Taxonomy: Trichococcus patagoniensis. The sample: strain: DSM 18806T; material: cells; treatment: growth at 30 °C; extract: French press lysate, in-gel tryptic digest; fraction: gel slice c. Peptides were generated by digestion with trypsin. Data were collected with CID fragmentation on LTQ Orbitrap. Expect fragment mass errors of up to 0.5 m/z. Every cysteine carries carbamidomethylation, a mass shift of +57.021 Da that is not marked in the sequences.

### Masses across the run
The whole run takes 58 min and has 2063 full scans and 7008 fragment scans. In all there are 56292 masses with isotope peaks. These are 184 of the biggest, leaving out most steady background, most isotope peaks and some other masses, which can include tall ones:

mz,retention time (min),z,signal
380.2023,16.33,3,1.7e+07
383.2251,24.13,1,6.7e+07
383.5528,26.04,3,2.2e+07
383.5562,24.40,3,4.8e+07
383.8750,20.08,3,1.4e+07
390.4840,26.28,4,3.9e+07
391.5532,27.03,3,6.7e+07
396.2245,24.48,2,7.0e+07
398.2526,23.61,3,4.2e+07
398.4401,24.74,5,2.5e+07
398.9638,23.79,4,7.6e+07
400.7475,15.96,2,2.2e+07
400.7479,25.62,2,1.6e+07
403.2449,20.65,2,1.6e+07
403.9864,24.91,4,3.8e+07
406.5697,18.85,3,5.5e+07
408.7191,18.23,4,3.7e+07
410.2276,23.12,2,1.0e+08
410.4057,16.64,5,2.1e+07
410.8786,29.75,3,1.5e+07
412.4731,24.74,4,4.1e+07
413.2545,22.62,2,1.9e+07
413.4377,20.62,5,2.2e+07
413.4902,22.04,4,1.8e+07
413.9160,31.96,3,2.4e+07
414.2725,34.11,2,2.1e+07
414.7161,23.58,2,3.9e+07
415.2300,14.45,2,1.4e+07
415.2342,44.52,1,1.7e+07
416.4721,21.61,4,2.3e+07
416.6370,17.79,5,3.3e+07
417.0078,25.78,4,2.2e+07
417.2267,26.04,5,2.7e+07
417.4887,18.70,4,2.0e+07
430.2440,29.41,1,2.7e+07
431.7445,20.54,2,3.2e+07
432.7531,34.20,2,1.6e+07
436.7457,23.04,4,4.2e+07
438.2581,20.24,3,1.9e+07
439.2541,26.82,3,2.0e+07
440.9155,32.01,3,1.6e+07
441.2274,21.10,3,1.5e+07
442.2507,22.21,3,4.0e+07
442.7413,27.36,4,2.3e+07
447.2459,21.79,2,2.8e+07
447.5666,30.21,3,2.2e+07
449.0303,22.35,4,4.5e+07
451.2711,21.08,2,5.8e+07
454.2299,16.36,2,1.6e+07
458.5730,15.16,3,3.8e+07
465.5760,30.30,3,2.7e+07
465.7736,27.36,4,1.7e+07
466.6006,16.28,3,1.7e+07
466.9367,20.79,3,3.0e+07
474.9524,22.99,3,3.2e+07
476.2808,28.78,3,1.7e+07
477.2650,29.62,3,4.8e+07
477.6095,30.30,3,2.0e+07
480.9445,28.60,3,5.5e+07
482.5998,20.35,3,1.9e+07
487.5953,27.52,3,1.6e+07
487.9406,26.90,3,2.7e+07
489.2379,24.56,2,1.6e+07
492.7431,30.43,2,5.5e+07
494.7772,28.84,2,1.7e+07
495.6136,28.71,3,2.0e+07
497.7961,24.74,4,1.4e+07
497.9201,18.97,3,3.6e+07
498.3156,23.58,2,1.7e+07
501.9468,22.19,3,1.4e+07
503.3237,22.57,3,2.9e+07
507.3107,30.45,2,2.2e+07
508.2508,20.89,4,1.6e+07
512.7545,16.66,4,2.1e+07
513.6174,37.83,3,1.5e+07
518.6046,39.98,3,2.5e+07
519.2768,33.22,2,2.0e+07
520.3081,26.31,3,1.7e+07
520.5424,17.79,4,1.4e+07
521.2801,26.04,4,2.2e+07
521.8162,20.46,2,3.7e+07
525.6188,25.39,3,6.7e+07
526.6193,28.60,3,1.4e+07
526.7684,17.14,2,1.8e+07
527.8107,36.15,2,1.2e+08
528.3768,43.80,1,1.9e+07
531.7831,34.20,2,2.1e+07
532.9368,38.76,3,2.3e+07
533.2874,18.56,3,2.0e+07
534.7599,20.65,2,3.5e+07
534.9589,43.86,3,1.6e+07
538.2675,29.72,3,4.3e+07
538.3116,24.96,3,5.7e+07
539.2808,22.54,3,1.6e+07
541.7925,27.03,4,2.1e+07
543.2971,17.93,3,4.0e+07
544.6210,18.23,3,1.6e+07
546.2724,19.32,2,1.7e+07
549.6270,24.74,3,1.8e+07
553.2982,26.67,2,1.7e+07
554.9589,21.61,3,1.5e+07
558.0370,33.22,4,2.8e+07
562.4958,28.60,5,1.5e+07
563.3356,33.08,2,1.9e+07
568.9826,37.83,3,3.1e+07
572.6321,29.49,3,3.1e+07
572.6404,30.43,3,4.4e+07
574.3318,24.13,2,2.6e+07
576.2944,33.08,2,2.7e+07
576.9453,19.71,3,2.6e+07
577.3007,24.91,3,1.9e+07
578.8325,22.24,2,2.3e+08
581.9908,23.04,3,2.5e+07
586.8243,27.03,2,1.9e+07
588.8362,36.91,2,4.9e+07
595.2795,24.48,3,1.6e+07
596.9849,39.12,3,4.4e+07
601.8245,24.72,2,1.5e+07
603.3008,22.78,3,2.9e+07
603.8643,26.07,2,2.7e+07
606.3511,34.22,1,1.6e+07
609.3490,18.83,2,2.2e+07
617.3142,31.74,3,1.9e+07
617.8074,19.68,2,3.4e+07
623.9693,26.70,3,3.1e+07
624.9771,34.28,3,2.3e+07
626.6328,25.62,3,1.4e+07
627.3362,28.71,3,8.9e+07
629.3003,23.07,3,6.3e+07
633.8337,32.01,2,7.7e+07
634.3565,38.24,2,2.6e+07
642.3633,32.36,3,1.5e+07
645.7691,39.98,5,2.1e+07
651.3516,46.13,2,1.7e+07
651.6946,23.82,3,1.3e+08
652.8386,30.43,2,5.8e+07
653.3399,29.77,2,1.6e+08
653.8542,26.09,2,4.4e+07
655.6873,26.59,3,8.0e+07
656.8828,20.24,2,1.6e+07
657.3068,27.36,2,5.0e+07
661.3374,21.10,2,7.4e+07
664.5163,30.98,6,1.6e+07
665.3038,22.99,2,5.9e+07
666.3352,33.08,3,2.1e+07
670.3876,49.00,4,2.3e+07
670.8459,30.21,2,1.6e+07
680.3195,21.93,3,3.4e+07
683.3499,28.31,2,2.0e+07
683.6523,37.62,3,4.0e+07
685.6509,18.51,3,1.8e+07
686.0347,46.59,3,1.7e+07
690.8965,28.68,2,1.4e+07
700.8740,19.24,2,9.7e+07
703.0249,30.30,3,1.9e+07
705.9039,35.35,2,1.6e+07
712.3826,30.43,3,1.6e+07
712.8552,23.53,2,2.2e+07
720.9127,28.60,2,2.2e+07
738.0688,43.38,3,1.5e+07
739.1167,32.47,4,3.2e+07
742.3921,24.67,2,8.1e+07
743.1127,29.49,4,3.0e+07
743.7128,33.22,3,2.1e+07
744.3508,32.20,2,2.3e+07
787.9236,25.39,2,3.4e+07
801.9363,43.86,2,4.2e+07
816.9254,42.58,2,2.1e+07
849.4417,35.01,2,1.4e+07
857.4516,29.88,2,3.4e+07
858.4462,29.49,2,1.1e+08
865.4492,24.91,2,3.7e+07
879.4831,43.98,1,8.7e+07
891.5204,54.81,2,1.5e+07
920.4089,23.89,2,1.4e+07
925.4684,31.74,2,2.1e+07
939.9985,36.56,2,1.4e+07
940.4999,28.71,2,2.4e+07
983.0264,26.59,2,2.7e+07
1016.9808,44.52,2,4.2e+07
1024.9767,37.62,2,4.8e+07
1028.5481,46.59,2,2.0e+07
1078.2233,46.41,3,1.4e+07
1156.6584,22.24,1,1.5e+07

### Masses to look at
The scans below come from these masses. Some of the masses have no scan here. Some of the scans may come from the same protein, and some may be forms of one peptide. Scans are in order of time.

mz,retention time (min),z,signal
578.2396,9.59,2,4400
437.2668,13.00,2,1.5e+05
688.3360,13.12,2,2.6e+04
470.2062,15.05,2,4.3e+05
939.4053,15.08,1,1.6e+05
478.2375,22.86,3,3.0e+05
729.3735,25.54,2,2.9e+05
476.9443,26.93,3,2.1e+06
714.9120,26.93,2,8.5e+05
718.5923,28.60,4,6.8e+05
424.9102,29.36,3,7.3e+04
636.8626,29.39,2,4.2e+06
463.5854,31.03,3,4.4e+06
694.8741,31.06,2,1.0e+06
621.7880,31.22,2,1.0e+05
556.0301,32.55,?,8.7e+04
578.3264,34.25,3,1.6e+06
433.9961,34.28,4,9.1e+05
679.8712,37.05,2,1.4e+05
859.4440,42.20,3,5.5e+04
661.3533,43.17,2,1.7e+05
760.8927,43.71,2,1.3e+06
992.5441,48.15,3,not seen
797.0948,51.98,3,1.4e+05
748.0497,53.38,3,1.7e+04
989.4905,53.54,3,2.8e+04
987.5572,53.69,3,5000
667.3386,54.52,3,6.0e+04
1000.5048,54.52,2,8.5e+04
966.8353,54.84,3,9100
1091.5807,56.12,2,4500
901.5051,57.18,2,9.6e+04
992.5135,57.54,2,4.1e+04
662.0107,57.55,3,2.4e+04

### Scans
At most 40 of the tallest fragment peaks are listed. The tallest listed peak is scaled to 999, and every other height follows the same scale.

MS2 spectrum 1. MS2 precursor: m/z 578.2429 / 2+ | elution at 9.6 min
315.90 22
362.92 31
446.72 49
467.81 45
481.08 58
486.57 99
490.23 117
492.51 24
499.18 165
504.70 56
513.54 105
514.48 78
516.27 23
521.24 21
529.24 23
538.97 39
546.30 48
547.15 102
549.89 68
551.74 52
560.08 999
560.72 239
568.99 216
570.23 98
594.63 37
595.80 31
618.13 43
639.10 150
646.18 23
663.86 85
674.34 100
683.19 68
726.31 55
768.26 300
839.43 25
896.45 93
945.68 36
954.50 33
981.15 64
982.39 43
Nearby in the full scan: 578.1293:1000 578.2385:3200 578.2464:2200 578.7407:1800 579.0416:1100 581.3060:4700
Fragment annotation: 639.10 y5, 768.26 y6, 896.45 y8, 981.15 b10, 490.23 y9-18^2+, 646.18 b7-18, 499.18 y9^2+ or b6-18, 568.99 precursor-18^2+
Match: GTTGAEM[Oxidation]GMER
Confidence: very likely, 90%
Could also be: GTTGAEMGM[Oxidation]ER (long shot, 10%)
Positional isomers that this scan does not fully resolve.

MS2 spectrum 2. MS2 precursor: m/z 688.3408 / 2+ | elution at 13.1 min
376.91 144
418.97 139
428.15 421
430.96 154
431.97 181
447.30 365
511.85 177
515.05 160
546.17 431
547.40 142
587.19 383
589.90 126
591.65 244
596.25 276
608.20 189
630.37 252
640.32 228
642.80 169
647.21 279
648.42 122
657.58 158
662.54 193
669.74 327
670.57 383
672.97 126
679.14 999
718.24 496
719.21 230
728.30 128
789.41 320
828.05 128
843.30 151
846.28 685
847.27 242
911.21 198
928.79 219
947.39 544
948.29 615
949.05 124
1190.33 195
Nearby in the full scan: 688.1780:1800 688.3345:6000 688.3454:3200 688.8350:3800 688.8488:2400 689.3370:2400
Fragment annotation: 447.30 y4, 546.17 y5, 647.21 y6, 718.24 y7, 789.41 y8, 846.28 y9, 947.39 y10, 1190.33 y12, 428.15 b4, 728.30 b8, 679.14 precursor-18^2+, 719.21 y7 isotope, 847.27 y9 isotope
Match: LANETGAATVNEGK selected as M+1
Confidence: likely, 65%
Could also be: LAN[Deamidated]ETGAATVNEGK (long shot, 15%)
A deamidated peptide is hard to tell from a heavier isotope of the unmodified one.

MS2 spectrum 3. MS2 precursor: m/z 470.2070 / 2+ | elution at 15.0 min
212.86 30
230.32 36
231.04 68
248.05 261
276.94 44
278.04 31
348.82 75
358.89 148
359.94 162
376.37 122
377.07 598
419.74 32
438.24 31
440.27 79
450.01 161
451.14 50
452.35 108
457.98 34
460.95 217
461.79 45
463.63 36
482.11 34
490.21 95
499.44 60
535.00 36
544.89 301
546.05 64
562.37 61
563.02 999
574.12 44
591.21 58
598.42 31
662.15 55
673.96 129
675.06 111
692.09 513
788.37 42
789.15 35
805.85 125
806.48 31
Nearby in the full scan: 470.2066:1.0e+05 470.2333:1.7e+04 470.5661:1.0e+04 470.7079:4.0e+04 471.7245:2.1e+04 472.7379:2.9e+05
Fragment annotation: 248.05 y2, 377.07 y3, 490.21 y4, 591.21 y5, 662.15 y6, 348.82 b3, 450.01 b4, 563.02 b5, 692.09 b6, 231.04 y2-17, 358.89 y3-18, 359.94 y3-17, 574.12 y5-17, 788.37 b7-18, 460.95 precursor-18^2+, 451.14 b4 isotope
Match: YNATIEND
Confidence: near certain, 99%
Could also be: n/a

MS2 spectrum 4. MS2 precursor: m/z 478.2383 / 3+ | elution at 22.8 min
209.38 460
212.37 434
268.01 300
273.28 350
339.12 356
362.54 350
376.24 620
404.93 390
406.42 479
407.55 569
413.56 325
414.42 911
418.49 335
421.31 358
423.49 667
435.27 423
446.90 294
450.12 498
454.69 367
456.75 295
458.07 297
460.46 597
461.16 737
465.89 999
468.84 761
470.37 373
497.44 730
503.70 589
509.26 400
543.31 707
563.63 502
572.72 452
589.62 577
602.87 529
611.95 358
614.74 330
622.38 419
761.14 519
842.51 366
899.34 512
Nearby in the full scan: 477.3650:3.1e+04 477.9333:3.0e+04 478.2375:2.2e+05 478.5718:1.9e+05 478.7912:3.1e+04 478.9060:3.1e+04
Fragment annotation: none made
Match: unidentified

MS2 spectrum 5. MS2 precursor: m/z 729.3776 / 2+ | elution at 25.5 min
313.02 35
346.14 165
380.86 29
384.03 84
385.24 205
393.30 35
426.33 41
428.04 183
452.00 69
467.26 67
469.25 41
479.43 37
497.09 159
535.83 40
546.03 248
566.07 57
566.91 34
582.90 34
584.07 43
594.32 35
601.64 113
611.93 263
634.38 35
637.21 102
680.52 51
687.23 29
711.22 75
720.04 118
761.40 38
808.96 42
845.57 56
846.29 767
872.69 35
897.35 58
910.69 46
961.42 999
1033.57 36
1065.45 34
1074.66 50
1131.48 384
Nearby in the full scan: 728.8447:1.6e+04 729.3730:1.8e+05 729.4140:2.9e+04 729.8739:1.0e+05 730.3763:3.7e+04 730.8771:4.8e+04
Fragment annotation: 393.30 y3, 634.38 y5, 846.29 y7, 961.42 y8, 1131.48 y10, 601.64 y11^2+, 637.21 y12^2+, 384.03 b5, 497.09 b6, 611.93 b7, 1065.45 b11, 594.32 b7-18, 469.25 a6, 720.04 precursor-18^2+
Match: LAAAGIDPDQIM[Oxidation]AR
Confidence: near certain, 99%
Could also be: n/a

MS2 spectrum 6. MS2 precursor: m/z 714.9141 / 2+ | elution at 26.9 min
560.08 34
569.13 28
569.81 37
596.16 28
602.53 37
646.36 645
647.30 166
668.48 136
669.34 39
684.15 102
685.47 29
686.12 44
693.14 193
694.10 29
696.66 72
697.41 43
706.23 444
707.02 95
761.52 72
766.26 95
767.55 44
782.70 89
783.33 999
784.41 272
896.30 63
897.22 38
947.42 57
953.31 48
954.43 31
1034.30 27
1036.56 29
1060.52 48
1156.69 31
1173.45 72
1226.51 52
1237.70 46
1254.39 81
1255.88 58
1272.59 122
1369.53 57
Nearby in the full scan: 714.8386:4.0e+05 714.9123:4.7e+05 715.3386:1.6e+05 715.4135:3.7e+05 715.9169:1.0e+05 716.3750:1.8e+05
Fragment annotation: 646.36 y6, 947.42 y9, 1060.52 y10, 1173.45 y11, 1272.59 y12, 668.48 b6, 783.33 b7, 896.30 b8, 953.31 b9, 1254.39 b12, 766.26 b7-17, 1036.56 b10-18, 1237.70 b12-17, 1226.51 a12, 706.23 precursor-18^2+, 647.30 y6 isotope, 669.34 b6 isotope, 784.41 b7 isotope, 897.22 b8 isotope, 954.43 b9 isotope
Match: RVILGEDIGTTVR
Confidence: near certain, 99%
Could also be: n/a

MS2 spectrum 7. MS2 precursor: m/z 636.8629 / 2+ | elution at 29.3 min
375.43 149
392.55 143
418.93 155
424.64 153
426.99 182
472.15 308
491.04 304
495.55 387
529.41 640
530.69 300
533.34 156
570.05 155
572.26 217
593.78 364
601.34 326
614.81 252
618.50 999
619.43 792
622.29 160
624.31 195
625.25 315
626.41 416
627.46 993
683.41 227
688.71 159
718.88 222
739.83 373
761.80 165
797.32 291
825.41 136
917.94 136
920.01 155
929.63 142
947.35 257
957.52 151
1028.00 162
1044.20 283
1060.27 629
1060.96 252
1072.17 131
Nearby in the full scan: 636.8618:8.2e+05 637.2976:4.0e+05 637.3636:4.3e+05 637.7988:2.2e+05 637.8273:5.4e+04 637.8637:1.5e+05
Relative to scan 6, this peptide measures about 156.10 Da lighter. The peaks in common include that scan's y9 and y10. Shifted by that mass: that scan's b7 to 627.46 (b6 here), b9 to 797.32 (b8 here).
Fragment annotation: 375.43 y3, 533.34 y5, 947.35 y9, 1060.27 y10, 530.69 y10^2+, 627.46 b6, 797.32 b8
Match: VILGEDIGTTVR
Confidence: near certain, 99%
Could also be: n/a

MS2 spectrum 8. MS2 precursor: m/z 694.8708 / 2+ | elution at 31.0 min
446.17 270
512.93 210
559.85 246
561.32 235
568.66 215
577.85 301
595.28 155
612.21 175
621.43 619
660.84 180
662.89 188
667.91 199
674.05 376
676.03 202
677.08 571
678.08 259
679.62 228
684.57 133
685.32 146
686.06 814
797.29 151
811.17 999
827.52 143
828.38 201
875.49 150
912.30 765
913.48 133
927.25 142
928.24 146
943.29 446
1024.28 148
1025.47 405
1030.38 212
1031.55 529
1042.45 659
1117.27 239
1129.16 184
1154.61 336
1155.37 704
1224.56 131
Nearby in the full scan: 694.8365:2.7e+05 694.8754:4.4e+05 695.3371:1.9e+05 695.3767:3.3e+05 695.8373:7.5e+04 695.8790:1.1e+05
Fragment annotation: 446.17 y4, 561.32 y5, 674.05 y6, 811.17 y7, 912.30 y8, 1025.47 y9, 1154.61 y10, 621.43 y11^2+, 828.38 b7, 943.29 b8, 1042.45 b9, 1155.37 b10, 1024.28 b9-18, 1224.56 b11-18 or y11-17, 686.06 precursor-18^2+, 913.48 y8 isotope
Match: FSELTHLDVISK
Confidence: very likely, 90%
Could also be: n/a

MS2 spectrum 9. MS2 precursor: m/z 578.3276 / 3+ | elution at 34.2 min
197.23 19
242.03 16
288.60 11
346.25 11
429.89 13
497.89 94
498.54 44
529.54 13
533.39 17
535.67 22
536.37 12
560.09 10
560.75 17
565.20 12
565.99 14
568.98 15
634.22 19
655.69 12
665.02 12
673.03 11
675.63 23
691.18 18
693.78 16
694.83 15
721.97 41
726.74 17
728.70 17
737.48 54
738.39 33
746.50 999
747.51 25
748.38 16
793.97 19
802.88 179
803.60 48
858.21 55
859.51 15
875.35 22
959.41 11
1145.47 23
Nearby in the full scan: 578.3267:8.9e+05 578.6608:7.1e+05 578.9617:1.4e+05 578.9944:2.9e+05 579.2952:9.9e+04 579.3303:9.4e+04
Fragment annotation: 858.21 y8, 746.50 y13^2+, 497.89 y13^3+, 802.88 y14^2+, 535.67 y14^3+, 875.35 b7
Match: KIPFFNKPLDADSLK
Confidence: near certain, 99%
Could also be: n/a

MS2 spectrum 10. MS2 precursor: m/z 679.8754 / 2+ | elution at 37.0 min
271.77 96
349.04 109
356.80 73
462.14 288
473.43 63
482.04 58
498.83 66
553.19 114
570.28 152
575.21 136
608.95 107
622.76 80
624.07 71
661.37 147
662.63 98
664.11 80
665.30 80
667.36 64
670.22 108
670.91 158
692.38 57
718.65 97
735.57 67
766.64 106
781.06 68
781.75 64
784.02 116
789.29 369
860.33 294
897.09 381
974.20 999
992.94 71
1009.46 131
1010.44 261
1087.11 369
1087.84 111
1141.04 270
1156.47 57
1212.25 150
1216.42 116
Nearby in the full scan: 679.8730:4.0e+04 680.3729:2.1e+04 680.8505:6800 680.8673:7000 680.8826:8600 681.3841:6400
Fragment annotation: 349.04 y3, 462.14 y4, 575.21 y5, 789.29 y7, 860.33 y8, 974.20 y9, 1216.42 y11, 608.95 y11^2+, 271.77 b3, 570.28 b6, 784.02 b8, 897.09 b9, 1010.44 b10, 1212.25 b12, 482.04 b5-17, 553.19 b6-17, 667.36 b7-18, 670.91 precursor-18^2+
Match: AAEINADVILMAK
Confidence: near certain, 99%
Could also be: n/a

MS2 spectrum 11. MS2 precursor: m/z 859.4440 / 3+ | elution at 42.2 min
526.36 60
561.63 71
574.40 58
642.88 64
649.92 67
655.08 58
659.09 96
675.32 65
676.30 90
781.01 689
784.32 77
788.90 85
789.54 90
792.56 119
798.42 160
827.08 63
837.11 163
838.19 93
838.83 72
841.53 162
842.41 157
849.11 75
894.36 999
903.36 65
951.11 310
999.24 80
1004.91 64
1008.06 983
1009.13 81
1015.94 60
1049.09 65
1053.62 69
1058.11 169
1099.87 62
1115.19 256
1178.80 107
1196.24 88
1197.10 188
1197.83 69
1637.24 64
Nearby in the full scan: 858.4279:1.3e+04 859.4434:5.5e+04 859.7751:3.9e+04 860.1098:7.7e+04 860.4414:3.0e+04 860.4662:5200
Fragment annotation: 675.32 y14^2+, 781.01 y16^2+, 894.36 y18^2+, 951.11 y19^2+, 1008.06 y20^2+, 798.42 y23^3+, 676.30 b6, 789.54 b7, 903.36 b8, 999.24 y20-18^2+, 1115.19 y22^2+ or b21^2+
Match: ALYDVNLNIPDGSYTALIGHTGSGK
Confidence: very likely, 90%
Could also be: n/a

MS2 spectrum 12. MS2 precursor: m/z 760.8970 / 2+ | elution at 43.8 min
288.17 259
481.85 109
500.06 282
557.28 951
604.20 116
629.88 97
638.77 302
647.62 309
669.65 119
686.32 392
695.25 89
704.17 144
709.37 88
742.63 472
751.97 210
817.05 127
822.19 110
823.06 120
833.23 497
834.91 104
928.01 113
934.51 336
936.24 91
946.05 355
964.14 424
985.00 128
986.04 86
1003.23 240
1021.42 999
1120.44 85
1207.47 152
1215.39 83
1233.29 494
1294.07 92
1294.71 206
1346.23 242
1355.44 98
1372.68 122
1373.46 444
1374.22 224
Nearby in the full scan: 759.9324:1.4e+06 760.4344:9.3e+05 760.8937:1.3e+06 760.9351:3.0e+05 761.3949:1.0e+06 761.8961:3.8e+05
Fragment annotation: 288.17 y2, 557.28 y5, 686.32 y6, 833.23 y7, 934.51 y8, 1021.42 y9, 1207.47 y10, 604.20 y10^2+, 1294.71 y11, 647.62 y11^2+, 704.17 y12^2+, 1233.29 b11, 695.25 y12-18^2+, 1215.39 b11-18, 500.06 y4 or b4, 751.97 precursor-18^2+
Match: LLSWSTFEGPDIR
Confidence: near certain, 99%
Could also be: n/a

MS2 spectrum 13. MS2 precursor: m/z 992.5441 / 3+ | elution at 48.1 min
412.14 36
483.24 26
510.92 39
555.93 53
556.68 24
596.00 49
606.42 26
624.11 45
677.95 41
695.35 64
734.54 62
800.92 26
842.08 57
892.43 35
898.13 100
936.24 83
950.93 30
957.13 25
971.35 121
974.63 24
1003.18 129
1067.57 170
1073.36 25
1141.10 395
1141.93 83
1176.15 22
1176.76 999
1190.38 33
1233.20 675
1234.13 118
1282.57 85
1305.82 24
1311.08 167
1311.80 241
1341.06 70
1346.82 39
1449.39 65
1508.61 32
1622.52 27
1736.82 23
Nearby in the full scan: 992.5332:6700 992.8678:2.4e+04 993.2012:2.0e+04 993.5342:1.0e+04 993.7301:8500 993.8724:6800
Fragment annotation: 1003.18 y19^2+, 1067.57 y20^2+, 1141.10 y21^2+, 1176.76 y22^2+, 1233.20 y23^2+, 1282.57 y24^2+, 1311.08 y25^2+, 1346.82 y26^2+, 898.13 y26^3+, 936.24 y27^3+, 412.14 b5, 510.92 b6, 624.11 b7, 695.35 b8, 842.08 b9, 971.35 b10, 1508.61 b15, 1736.82 b17
Match: VAIAGVLAM[Oxidation]EPEVLVLDEPTAGLDPAGRR
Confidence: very likely, 90%
Could also be: n/a

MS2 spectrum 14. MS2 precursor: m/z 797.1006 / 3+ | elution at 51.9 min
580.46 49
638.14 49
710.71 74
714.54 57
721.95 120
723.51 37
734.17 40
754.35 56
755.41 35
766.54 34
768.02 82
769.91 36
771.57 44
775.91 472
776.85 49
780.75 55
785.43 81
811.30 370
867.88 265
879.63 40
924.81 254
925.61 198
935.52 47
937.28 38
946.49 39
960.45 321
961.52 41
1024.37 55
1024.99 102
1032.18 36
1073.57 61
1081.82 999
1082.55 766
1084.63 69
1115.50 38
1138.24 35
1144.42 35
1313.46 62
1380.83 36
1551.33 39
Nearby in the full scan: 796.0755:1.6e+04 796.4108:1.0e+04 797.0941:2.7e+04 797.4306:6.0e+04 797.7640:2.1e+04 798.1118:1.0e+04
Fragment annotation: 580.46 y4, 1380.83 y11, 775.91 y13^2+, 811.30 y14^2+, 867.88 y15^2+, 924.81 y16^2+, 960.45 y17^2+, 1024.99 y18^2+, 1081.82 y19^2+, 721.95 y19^3+
Match: LLDQANIAAVTDELTQIYNKR
Confidence: near certain, 99%
Could also be: n/a

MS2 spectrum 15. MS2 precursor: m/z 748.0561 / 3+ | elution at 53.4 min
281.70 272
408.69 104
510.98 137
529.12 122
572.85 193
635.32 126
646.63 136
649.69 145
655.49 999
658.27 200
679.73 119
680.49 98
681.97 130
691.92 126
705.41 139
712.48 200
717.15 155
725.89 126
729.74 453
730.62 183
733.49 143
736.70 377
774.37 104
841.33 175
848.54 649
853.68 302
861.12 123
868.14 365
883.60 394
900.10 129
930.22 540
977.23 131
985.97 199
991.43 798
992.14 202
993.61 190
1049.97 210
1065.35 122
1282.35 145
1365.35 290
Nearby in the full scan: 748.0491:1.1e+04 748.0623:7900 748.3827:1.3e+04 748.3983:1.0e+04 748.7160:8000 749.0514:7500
Fragment annotation: 848.54 y15^2+, 883.60 y16^2+, 1065.35 y19^2+, 679.73 b13^2+, 853.68 b16^2+, 991.43 y18^2+ or b18^2+
Match: LFSQALSPISEAISDFM[Oxidation]KNK
Confidence: toss-up, 60%
Could also be: n/a

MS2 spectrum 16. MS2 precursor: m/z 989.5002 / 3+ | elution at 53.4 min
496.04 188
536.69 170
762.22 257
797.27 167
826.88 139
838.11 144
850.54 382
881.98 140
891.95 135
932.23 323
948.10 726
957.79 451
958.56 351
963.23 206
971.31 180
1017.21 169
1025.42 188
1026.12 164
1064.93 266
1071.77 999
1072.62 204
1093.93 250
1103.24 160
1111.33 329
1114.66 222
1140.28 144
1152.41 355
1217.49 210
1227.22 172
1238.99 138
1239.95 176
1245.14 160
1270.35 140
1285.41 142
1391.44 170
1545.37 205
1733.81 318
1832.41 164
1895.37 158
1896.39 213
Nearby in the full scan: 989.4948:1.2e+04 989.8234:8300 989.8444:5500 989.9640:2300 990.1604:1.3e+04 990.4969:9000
Fragment annotation: 762.22 y6, 1071.77 y9, 536.69 y9^2+, 881.98 y15^2+, 1025.42 y18^2+, 1111.33 y20^2+, 1285.41 y23^2+, 891.95 b17^2+, 948.10 b18^2+, 1152.41 b22^2+, 1093.93 b21-18^2+, 1217.49 b23-18^2+ or b23-17^2+, 1072.62 y9 isotope
Match: GLQVMDTTASSLSM[Oxidation]DNDIPLVVFNLNR
Confidence: very likely, 90%
Could also be: n/a

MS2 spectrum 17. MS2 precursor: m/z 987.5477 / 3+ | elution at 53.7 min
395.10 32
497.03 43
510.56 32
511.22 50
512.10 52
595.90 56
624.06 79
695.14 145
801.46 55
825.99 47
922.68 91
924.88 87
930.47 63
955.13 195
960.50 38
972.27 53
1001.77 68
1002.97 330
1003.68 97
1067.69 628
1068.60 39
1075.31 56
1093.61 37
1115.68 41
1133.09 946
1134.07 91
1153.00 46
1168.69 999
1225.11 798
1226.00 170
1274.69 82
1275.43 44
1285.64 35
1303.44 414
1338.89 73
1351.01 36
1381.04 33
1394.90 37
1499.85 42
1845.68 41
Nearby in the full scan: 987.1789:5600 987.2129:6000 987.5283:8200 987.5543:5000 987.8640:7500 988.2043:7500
Fragment annotation: 1002.97 y19^2+, 1067.69 y20^2+, 1133.09 y21^2+, 1168.69 y22^2+, 1225.11 y23^2+, 1274.69 y24^2+, 1303.44 y25^2+, 1338.89 y26^2+, 1394.90 y27^2+, 930.47 y27^3+, 511.22 b6, 624.06 b7, 695.14 b8, 825.99 b9, 955.13 b10
Match: VAIAGVLAMEPEVLVLDEPTAGLDPAGRR selected as M+1
Confidence: very likely, 90%
Could also be: n/a

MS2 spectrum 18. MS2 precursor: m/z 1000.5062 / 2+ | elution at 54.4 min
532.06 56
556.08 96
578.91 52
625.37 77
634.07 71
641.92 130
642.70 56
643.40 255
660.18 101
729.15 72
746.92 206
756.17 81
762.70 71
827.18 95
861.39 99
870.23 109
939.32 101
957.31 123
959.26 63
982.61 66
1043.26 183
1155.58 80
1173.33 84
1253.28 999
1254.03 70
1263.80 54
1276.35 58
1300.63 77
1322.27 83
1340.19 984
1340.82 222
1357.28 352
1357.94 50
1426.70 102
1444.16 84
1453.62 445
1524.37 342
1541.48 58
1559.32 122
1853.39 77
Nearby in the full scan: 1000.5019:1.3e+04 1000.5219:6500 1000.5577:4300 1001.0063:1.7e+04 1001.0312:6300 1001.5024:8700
Fragment annotation: 556.08 y4, 756.17 y6, 1043.26 y9, 578.91 y10^2+, 1253.28 y11, 1340.19 y12, 1453.62 y13, 1524.37 y14, 762.70 y14^2+, 870.23 y16^2+, 660.18 b6, 746.92 b7, 957.31 b9, 1173.33 b11, 1357.28 b13, 1559.32 b15, 861.39 y16-18^2+, 641.92 b6-18, 729.15 b7-18, 939.32 b9-18, 1155.58 b11-18, 1426.70 b14-18, 1541.48 b15-18, 827.18 y7 or b8-17
Match: LFSQALSPISEAISDFM[Oxidation]K
Confidence: near certain, 99%
Could also be: n/a

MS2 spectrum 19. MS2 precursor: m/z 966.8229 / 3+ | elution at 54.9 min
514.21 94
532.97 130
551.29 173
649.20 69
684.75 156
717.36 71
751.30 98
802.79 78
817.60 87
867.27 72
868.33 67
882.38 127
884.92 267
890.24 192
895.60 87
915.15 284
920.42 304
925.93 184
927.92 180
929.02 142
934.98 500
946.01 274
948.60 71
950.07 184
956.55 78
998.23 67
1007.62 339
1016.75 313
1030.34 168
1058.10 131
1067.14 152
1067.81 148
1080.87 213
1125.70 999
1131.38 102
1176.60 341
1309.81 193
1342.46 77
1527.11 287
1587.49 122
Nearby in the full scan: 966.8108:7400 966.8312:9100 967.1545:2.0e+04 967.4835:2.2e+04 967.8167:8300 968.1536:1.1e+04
Fragment annotation: 649.20 y5, 867.27 y7, 1030.34 y8, 1131.38 y9, 884.92 b16^2+, 934.98 b17^2+, 1016.75 b18^2+, 1125.70 b20^2+, 925.93 b17-18^2+, 1007.62 b18-18^2+
Match: M[Oxidation]IFHGVISAPM[Oxidation]FLYGATYFAPYITR
Confidence: toss-up, 60%
Could also be: n/a

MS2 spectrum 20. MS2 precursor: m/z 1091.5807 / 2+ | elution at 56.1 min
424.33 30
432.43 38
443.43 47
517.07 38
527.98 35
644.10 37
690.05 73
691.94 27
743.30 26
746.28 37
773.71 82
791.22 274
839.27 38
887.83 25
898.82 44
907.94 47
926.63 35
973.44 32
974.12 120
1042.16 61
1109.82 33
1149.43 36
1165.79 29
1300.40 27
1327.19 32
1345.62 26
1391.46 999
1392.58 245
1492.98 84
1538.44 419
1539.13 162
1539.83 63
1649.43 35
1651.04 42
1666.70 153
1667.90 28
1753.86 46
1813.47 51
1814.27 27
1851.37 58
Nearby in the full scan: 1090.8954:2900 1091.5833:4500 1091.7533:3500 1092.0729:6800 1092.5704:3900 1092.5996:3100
Fragment annotation: 690.05 y6, 1391.46 y12, 1538.44 y13, 1666.70 y14, 1042.16 y18^2+, 644.10 b6, 791.22 b7, 1345.62 b12, 1392.58 y12 isotope
Match: VGIVFQFPESQLFEETIAK
Confidence: near certain, 99%
Could also be: n/a

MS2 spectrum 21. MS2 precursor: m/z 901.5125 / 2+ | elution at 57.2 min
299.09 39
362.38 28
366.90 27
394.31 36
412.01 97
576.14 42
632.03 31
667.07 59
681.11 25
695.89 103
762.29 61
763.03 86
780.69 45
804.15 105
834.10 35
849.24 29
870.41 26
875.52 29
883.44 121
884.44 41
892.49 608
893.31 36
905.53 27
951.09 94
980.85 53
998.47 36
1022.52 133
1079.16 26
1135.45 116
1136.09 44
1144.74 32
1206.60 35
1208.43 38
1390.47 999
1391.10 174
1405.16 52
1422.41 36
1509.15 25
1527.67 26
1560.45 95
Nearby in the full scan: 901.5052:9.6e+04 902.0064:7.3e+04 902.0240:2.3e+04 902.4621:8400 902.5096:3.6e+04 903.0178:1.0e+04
Fragment annotation: 576.14 y5, 804.15 y7, 951.09 y8, 1022.52 y9, 1135.45 y10, 1206.60 y11, 1390.47 y13, 695.89 y13^2+, 1560.45 y15, 780.69 y15^2+, 299.09 b3, 412.01 b4, 667.07 b7, 998.47 b10, 1527.67 b15, 762.29 b8-18, 1208.43 b12-18, 892.49 precursor-18^2+
Match: QLGLPSALAFLDTLSQK
Confidence: near certain, 99%
Could also be: n/a

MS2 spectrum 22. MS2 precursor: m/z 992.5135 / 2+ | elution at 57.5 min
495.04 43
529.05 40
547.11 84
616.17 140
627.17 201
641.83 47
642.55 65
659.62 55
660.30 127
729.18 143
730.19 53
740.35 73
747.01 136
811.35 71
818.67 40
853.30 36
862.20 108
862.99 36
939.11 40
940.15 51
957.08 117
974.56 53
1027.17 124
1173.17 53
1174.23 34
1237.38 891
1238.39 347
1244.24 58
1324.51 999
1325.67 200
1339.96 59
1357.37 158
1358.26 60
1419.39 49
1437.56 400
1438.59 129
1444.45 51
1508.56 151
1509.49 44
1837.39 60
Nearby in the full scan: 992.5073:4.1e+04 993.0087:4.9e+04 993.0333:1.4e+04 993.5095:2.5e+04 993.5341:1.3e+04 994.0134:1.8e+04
Compared with scan 18, this peptide measures about 15.99 Da lighter. Recurring here: that scan's b6, b7, b9 and b13. Moved by the same mass: that scan's y6 to 740.35, y9 to 1027.17, y11 to 1237.38, y12 to 1324.51, y13 to 1437.56.
Fragment annotation: 627.17 y5, 740.35 y6, 811.35 y7, 1027.17 y9, 1237.38 y11, 1324.51 y12, 1437.56 y13, 1508.56 y14, 818.67 y15^2+, 862.20 y16^2+, 547.11 b5, 660.30 b6, 747.01 b7, 957.08 b9, 1244.24 b12, 1357.37 b13, 1444.45 b14, 1419.39 y13-18, 853.30 y16-18^2+, 529.05 b5-18, 729.18 b7-18, 1238.39 y11 isotope, 1325.67 y12 isotope, 1358.26 b13 isotope, 1438.59 y13 isotope, 1509.49 y14 isotope
Match: LFSQALSPISEAISDFMK
Confidence: near certain, 99%
Could also be: n/a

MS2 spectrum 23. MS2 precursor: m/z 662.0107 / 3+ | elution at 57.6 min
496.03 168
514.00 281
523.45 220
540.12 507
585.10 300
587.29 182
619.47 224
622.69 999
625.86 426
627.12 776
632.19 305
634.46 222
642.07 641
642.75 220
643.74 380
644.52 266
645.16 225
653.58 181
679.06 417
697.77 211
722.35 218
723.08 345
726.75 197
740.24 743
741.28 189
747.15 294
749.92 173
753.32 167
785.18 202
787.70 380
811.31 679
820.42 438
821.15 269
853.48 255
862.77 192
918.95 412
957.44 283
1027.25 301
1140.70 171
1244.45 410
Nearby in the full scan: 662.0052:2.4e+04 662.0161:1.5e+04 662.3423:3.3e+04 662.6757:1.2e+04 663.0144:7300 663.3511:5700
Same neutral mass as scan 22, in a different charge state and at about the same time. Shared peaks include that scan's b7, b9, b12, y5, y6, y7 and y9.
Fragment annotation: 540.12 y4, 627.12 y5, 740.24 y6, 811.31 y7, 1027.25 y9, 619.47 y11^2+, 862.77 y16^2+, 747.15 b7, 957.44 b9, 587.29 b11^2+, 1244.45 b12, 622.69 b12^2+, 679.06 b13^2+, 723.08 b14^2+, 514.00 y9^2+ or b10-18^2+, 741.28 y6 isotope
Match: LFSQALSPISEAISDFMK
Confidence: very likely, 90%
Could also be: n/a

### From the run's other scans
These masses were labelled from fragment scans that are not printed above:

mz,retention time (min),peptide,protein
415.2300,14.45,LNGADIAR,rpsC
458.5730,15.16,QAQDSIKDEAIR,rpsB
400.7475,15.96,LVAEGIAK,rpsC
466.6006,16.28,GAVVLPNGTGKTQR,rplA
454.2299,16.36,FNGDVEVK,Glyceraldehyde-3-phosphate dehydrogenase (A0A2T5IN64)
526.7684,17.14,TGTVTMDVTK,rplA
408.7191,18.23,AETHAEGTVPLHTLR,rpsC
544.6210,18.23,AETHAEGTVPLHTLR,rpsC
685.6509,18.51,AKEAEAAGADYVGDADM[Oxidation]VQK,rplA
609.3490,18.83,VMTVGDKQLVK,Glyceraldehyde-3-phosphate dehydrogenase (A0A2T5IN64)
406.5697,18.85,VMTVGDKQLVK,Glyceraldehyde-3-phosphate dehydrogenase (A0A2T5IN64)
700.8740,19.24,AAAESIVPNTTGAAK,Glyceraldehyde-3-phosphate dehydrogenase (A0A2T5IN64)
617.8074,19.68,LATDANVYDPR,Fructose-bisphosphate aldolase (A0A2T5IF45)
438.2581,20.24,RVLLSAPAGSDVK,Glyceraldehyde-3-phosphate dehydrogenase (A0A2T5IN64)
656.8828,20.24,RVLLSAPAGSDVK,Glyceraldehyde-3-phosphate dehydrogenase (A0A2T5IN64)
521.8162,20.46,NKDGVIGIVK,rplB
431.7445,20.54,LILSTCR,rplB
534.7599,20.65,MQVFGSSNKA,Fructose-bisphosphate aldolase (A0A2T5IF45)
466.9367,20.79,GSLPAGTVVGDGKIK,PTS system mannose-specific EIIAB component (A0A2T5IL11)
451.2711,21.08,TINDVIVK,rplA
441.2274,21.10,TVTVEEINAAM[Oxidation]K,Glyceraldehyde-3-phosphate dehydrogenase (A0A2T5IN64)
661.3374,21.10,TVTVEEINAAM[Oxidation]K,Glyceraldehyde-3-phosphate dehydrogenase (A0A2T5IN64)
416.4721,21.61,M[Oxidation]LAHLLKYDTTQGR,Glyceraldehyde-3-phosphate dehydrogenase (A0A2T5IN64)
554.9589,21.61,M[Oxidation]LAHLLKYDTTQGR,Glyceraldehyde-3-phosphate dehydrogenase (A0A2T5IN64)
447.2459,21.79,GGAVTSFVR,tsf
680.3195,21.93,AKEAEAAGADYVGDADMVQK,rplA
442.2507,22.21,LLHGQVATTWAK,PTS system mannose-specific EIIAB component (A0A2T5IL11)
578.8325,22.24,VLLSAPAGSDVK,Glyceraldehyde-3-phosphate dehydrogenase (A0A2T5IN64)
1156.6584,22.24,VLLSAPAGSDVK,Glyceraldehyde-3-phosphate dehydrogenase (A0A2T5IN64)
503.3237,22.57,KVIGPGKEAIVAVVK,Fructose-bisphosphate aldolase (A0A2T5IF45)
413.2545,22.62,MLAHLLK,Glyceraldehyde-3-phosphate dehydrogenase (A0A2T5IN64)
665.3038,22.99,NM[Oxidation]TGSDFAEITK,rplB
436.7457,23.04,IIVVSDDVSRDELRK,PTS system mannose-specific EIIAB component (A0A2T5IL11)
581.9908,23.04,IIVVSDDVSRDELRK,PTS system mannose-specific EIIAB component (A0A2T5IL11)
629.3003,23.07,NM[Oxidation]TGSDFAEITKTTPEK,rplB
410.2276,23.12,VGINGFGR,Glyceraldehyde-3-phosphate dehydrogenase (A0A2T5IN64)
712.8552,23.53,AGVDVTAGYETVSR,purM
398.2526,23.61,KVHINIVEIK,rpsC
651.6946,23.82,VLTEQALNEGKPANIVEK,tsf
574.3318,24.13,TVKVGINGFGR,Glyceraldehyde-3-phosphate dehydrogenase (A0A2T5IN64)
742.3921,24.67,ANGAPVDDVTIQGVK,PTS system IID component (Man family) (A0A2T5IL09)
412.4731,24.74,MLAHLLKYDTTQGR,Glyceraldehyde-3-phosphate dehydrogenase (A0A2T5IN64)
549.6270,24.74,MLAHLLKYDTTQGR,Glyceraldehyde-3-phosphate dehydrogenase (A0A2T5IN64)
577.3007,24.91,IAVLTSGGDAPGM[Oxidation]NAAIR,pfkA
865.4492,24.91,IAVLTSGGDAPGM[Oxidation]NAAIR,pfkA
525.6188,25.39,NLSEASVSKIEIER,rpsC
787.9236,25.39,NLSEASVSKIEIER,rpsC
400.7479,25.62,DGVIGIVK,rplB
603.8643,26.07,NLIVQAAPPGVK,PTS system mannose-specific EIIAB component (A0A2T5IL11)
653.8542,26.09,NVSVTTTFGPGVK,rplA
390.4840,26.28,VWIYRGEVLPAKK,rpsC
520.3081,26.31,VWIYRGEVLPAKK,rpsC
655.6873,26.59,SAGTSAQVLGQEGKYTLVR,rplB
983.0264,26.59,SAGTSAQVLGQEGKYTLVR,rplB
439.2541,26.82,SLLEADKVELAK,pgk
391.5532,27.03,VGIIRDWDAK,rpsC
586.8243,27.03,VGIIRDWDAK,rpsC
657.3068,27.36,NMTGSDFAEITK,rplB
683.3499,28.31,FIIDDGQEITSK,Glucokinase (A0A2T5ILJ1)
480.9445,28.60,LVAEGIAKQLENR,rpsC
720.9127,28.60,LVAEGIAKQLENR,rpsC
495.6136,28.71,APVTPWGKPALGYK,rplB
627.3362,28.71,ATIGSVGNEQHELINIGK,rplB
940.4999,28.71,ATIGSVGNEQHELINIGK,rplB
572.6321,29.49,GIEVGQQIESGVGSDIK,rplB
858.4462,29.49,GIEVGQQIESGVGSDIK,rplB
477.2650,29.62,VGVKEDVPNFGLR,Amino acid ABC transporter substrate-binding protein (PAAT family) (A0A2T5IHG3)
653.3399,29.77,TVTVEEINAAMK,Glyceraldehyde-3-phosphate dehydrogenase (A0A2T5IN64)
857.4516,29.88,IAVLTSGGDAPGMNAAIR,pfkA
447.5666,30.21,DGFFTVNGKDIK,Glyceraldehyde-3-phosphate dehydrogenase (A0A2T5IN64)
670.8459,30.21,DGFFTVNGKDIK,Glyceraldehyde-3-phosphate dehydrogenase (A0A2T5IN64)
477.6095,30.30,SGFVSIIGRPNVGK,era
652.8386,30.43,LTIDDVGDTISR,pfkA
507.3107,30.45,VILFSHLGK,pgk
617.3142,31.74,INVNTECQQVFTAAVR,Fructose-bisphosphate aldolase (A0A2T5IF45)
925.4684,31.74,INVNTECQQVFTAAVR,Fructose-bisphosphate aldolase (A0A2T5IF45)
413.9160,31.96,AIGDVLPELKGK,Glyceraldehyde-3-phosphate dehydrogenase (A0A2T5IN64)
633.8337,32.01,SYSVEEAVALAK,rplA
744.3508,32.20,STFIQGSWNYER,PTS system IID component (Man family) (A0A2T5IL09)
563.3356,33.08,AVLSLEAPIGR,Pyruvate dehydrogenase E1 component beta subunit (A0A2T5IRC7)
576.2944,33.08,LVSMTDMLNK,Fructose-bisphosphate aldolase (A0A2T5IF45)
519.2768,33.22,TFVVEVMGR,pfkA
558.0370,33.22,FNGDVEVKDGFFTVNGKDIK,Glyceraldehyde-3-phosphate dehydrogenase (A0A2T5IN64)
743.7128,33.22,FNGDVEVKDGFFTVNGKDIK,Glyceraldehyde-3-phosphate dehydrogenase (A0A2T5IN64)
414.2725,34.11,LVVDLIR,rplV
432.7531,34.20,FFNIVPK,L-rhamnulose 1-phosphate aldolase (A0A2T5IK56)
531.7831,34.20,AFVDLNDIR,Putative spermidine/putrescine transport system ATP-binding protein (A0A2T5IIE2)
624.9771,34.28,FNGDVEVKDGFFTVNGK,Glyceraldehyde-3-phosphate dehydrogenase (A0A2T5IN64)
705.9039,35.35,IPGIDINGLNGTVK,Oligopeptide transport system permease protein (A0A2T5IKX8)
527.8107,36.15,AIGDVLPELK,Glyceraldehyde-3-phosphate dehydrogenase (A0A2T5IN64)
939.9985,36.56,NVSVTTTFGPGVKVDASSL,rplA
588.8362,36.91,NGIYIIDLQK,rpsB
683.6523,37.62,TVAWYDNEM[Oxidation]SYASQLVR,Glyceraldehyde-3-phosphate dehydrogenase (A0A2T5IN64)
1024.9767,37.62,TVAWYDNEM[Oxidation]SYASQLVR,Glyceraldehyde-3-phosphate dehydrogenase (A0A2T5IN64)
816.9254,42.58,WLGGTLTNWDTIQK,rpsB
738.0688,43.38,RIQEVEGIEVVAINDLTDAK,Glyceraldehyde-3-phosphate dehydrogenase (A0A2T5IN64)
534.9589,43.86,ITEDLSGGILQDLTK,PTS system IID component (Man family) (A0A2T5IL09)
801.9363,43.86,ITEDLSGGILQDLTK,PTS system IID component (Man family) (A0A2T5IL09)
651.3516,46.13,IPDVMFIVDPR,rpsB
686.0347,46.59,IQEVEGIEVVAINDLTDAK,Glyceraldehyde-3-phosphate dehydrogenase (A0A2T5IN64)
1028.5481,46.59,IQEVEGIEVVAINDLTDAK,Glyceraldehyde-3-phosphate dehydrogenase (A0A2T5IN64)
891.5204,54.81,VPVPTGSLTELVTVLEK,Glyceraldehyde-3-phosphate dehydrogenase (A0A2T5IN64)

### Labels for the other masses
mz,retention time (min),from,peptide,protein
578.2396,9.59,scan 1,GTTGAEM[Oxidation]GMER (site uncertain),pyrH
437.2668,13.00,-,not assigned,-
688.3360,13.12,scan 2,LANETGAATVNEGK selected as M+1 (uncertain),PTS system IIC component (Gat family) (A0A2T5IK24)
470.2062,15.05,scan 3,YNATIEND,PTS system IIC component (Gat family) (A0A2T5IK24)
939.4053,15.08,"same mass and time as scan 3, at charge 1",YNATIEND,PTS system IIC component (Gat family) (A0A2T5IK24)
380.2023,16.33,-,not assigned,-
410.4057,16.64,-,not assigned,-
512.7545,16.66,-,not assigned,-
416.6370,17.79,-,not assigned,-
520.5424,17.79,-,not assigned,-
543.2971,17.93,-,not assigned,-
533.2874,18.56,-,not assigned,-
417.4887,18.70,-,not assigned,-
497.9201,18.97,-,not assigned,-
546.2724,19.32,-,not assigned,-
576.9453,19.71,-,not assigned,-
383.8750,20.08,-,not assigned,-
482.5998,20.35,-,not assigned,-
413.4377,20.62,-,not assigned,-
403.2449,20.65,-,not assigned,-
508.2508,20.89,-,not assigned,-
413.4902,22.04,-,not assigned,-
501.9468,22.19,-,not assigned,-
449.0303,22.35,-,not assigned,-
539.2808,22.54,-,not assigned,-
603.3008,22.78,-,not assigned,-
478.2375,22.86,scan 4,not assigned,-
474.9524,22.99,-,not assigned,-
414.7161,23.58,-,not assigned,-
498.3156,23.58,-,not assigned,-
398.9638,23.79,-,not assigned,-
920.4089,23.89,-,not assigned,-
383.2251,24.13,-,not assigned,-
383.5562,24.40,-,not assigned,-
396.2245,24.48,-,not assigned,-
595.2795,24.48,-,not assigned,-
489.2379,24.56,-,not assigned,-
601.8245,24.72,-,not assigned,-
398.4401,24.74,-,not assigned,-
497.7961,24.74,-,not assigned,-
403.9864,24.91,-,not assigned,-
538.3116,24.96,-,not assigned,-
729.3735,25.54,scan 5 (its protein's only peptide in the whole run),LAAAGIDPDQIM[Oxidation]AR,DegV family protein with EDD domain (A0A2T5IMH1) (rests on one peptide)
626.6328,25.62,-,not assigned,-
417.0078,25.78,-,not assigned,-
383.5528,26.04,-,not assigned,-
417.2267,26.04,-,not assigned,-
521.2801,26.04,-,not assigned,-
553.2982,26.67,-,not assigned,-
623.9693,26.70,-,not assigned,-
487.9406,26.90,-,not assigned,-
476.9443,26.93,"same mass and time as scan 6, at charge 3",RVILGEDIGTTVR,pyrH
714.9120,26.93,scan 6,RVILGEDIGTTVR,pyrH
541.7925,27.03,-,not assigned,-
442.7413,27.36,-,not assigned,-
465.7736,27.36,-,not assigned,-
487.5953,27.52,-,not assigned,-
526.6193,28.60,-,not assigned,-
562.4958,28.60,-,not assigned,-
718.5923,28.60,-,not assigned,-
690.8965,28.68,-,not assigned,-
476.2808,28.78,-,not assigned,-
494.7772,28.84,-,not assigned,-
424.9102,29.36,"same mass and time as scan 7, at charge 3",VILGEDIGTTVR,pyrH
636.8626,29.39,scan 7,VILGEDIGTTVR,pyrH
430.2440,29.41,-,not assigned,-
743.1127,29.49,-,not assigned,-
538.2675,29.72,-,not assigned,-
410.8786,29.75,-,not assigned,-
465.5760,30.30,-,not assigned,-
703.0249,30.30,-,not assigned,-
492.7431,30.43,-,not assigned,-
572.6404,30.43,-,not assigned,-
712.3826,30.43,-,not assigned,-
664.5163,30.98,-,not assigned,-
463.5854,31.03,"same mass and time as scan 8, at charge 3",FSELTHLDVISK,pyrH
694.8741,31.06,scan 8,FSELTHLDVISK,pyrH
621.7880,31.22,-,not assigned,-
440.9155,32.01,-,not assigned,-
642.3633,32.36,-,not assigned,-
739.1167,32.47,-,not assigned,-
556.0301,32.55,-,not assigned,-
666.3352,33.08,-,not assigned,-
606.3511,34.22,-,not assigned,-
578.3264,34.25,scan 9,KIPFFNKPLDADSLK,PTS system IIC component (Gat family) (A0A2T5IK24)
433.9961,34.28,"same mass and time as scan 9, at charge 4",KIPFFNKPLDADSLK,PTS system IIC component (Gat family) (A0A2T5IK24)
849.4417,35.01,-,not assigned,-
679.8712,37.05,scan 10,AAEINADVILMAK,pyrH
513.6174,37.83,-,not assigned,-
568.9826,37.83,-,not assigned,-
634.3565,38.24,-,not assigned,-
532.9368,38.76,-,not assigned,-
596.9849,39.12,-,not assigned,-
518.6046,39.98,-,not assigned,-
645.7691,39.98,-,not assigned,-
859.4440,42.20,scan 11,ALYDVNLNIPDGSYTALIGHTGSGK,Energy-coupling factor transporter ATP-binding protein EcfA2 (A0A2T5IHF2)
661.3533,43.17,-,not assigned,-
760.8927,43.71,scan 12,LLSWSTFEGPDIR,PTS system IIC component (Gat family) (A0A2T5IK24)
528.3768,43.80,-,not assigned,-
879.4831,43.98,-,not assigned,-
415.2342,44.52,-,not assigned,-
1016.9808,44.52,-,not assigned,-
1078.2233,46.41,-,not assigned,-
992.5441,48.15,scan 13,VAIAGVLAM[Oxidation]EPEVLVLDEPTAGLDPAGRR,Energy-coupling factor transporter ATP-binding protein EcfA2 (A0A2T5IHF2)
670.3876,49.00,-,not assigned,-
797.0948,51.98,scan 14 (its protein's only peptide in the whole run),LLDQANIAAVTDELTQIYNKR,Diguanylate cyclase (GGDEF)-like protein (A0A2T5IMG5) (rests on one peptide)
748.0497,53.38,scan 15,LFSQALSPISEAISDFM[Oxidation]KNK (uncertain),"PTS system IIC component (Gat family) (A0A2T5IK24), if the peptide is right"
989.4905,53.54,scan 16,GLQVMDTTASSLSM[Oxidation]DNDIPLVVFNLNR,pyrH
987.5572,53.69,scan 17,VAIAGVLAMEPEVLVLDEPTAGLDPAGRR selected as M+1,Energy-coupling factor transporter ATP-binding protein EcfA2 (A0A2T5IHF2)
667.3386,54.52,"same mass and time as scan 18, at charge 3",LFSQALSPISEAISDFM[Oxidation]K,PTS system IIC component (Gat family) (A0A2T5IK24)
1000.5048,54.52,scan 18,LFSQALSPISEAISDFM[Oxidation]K,PTS system IIC component (Gat family) (A0A2T5IK24)
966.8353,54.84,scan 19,M[Oxidation]IFHGVISAPM[Oxidation]FLYGATYFAPYITR (uncertain),"PTS system IIC component (Gat family) (A0A2T5IK24), if the peptide is right"
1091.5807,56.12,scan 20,VGIVFQFPESQLFEETIAK,Energy-coupling factor transporter ATP-binding protein EcfA2 (A0A2T5IHF2)
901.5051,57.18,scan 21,QLGLPSALAFLDTLSQK,Energy-coupling factor transporter ATP-binding protein EcfA2 (A0A2T5IHF2)
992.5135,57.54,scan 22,LFSQALSPISEAISDFMK,PTS system IIC component (Gat family) (A0A2T5IK24)
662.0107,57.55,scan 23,LFSQALSPISEAISDFMK,PTS system IIC component (Gat family) (A0A2T5IK24)

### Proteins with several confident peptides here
- Scans 1, 6, 7, 8, 10 and 16: 6 peptides of Uridylate kinase (pyrH, A0A2T5IKA7). These scans cover residues 60-70, 150-162, 182-220 and 226-238 of its 240 residues.
- Scans 2, 3, 9, 12, 18, 22 and 23: 5 peptides of PTS system IIC component (Gat family) (C8U37_110108, A0A2T5IK24). These scans cover residues 202-216, 267-284, 381-407 and 441-448 of its 448 residues. Scans 15 and 19 may belong here too.
- Scans 11, 13, 17, 20 and 21: 4 peptides of Energy-coupling factor transporter ATP-binding protein EcfA2 (C8U37_1142, A0A2T5IHF2). These scans cover residues 22-46, 87-105, 154-182 and 244-260 of its 303 residues.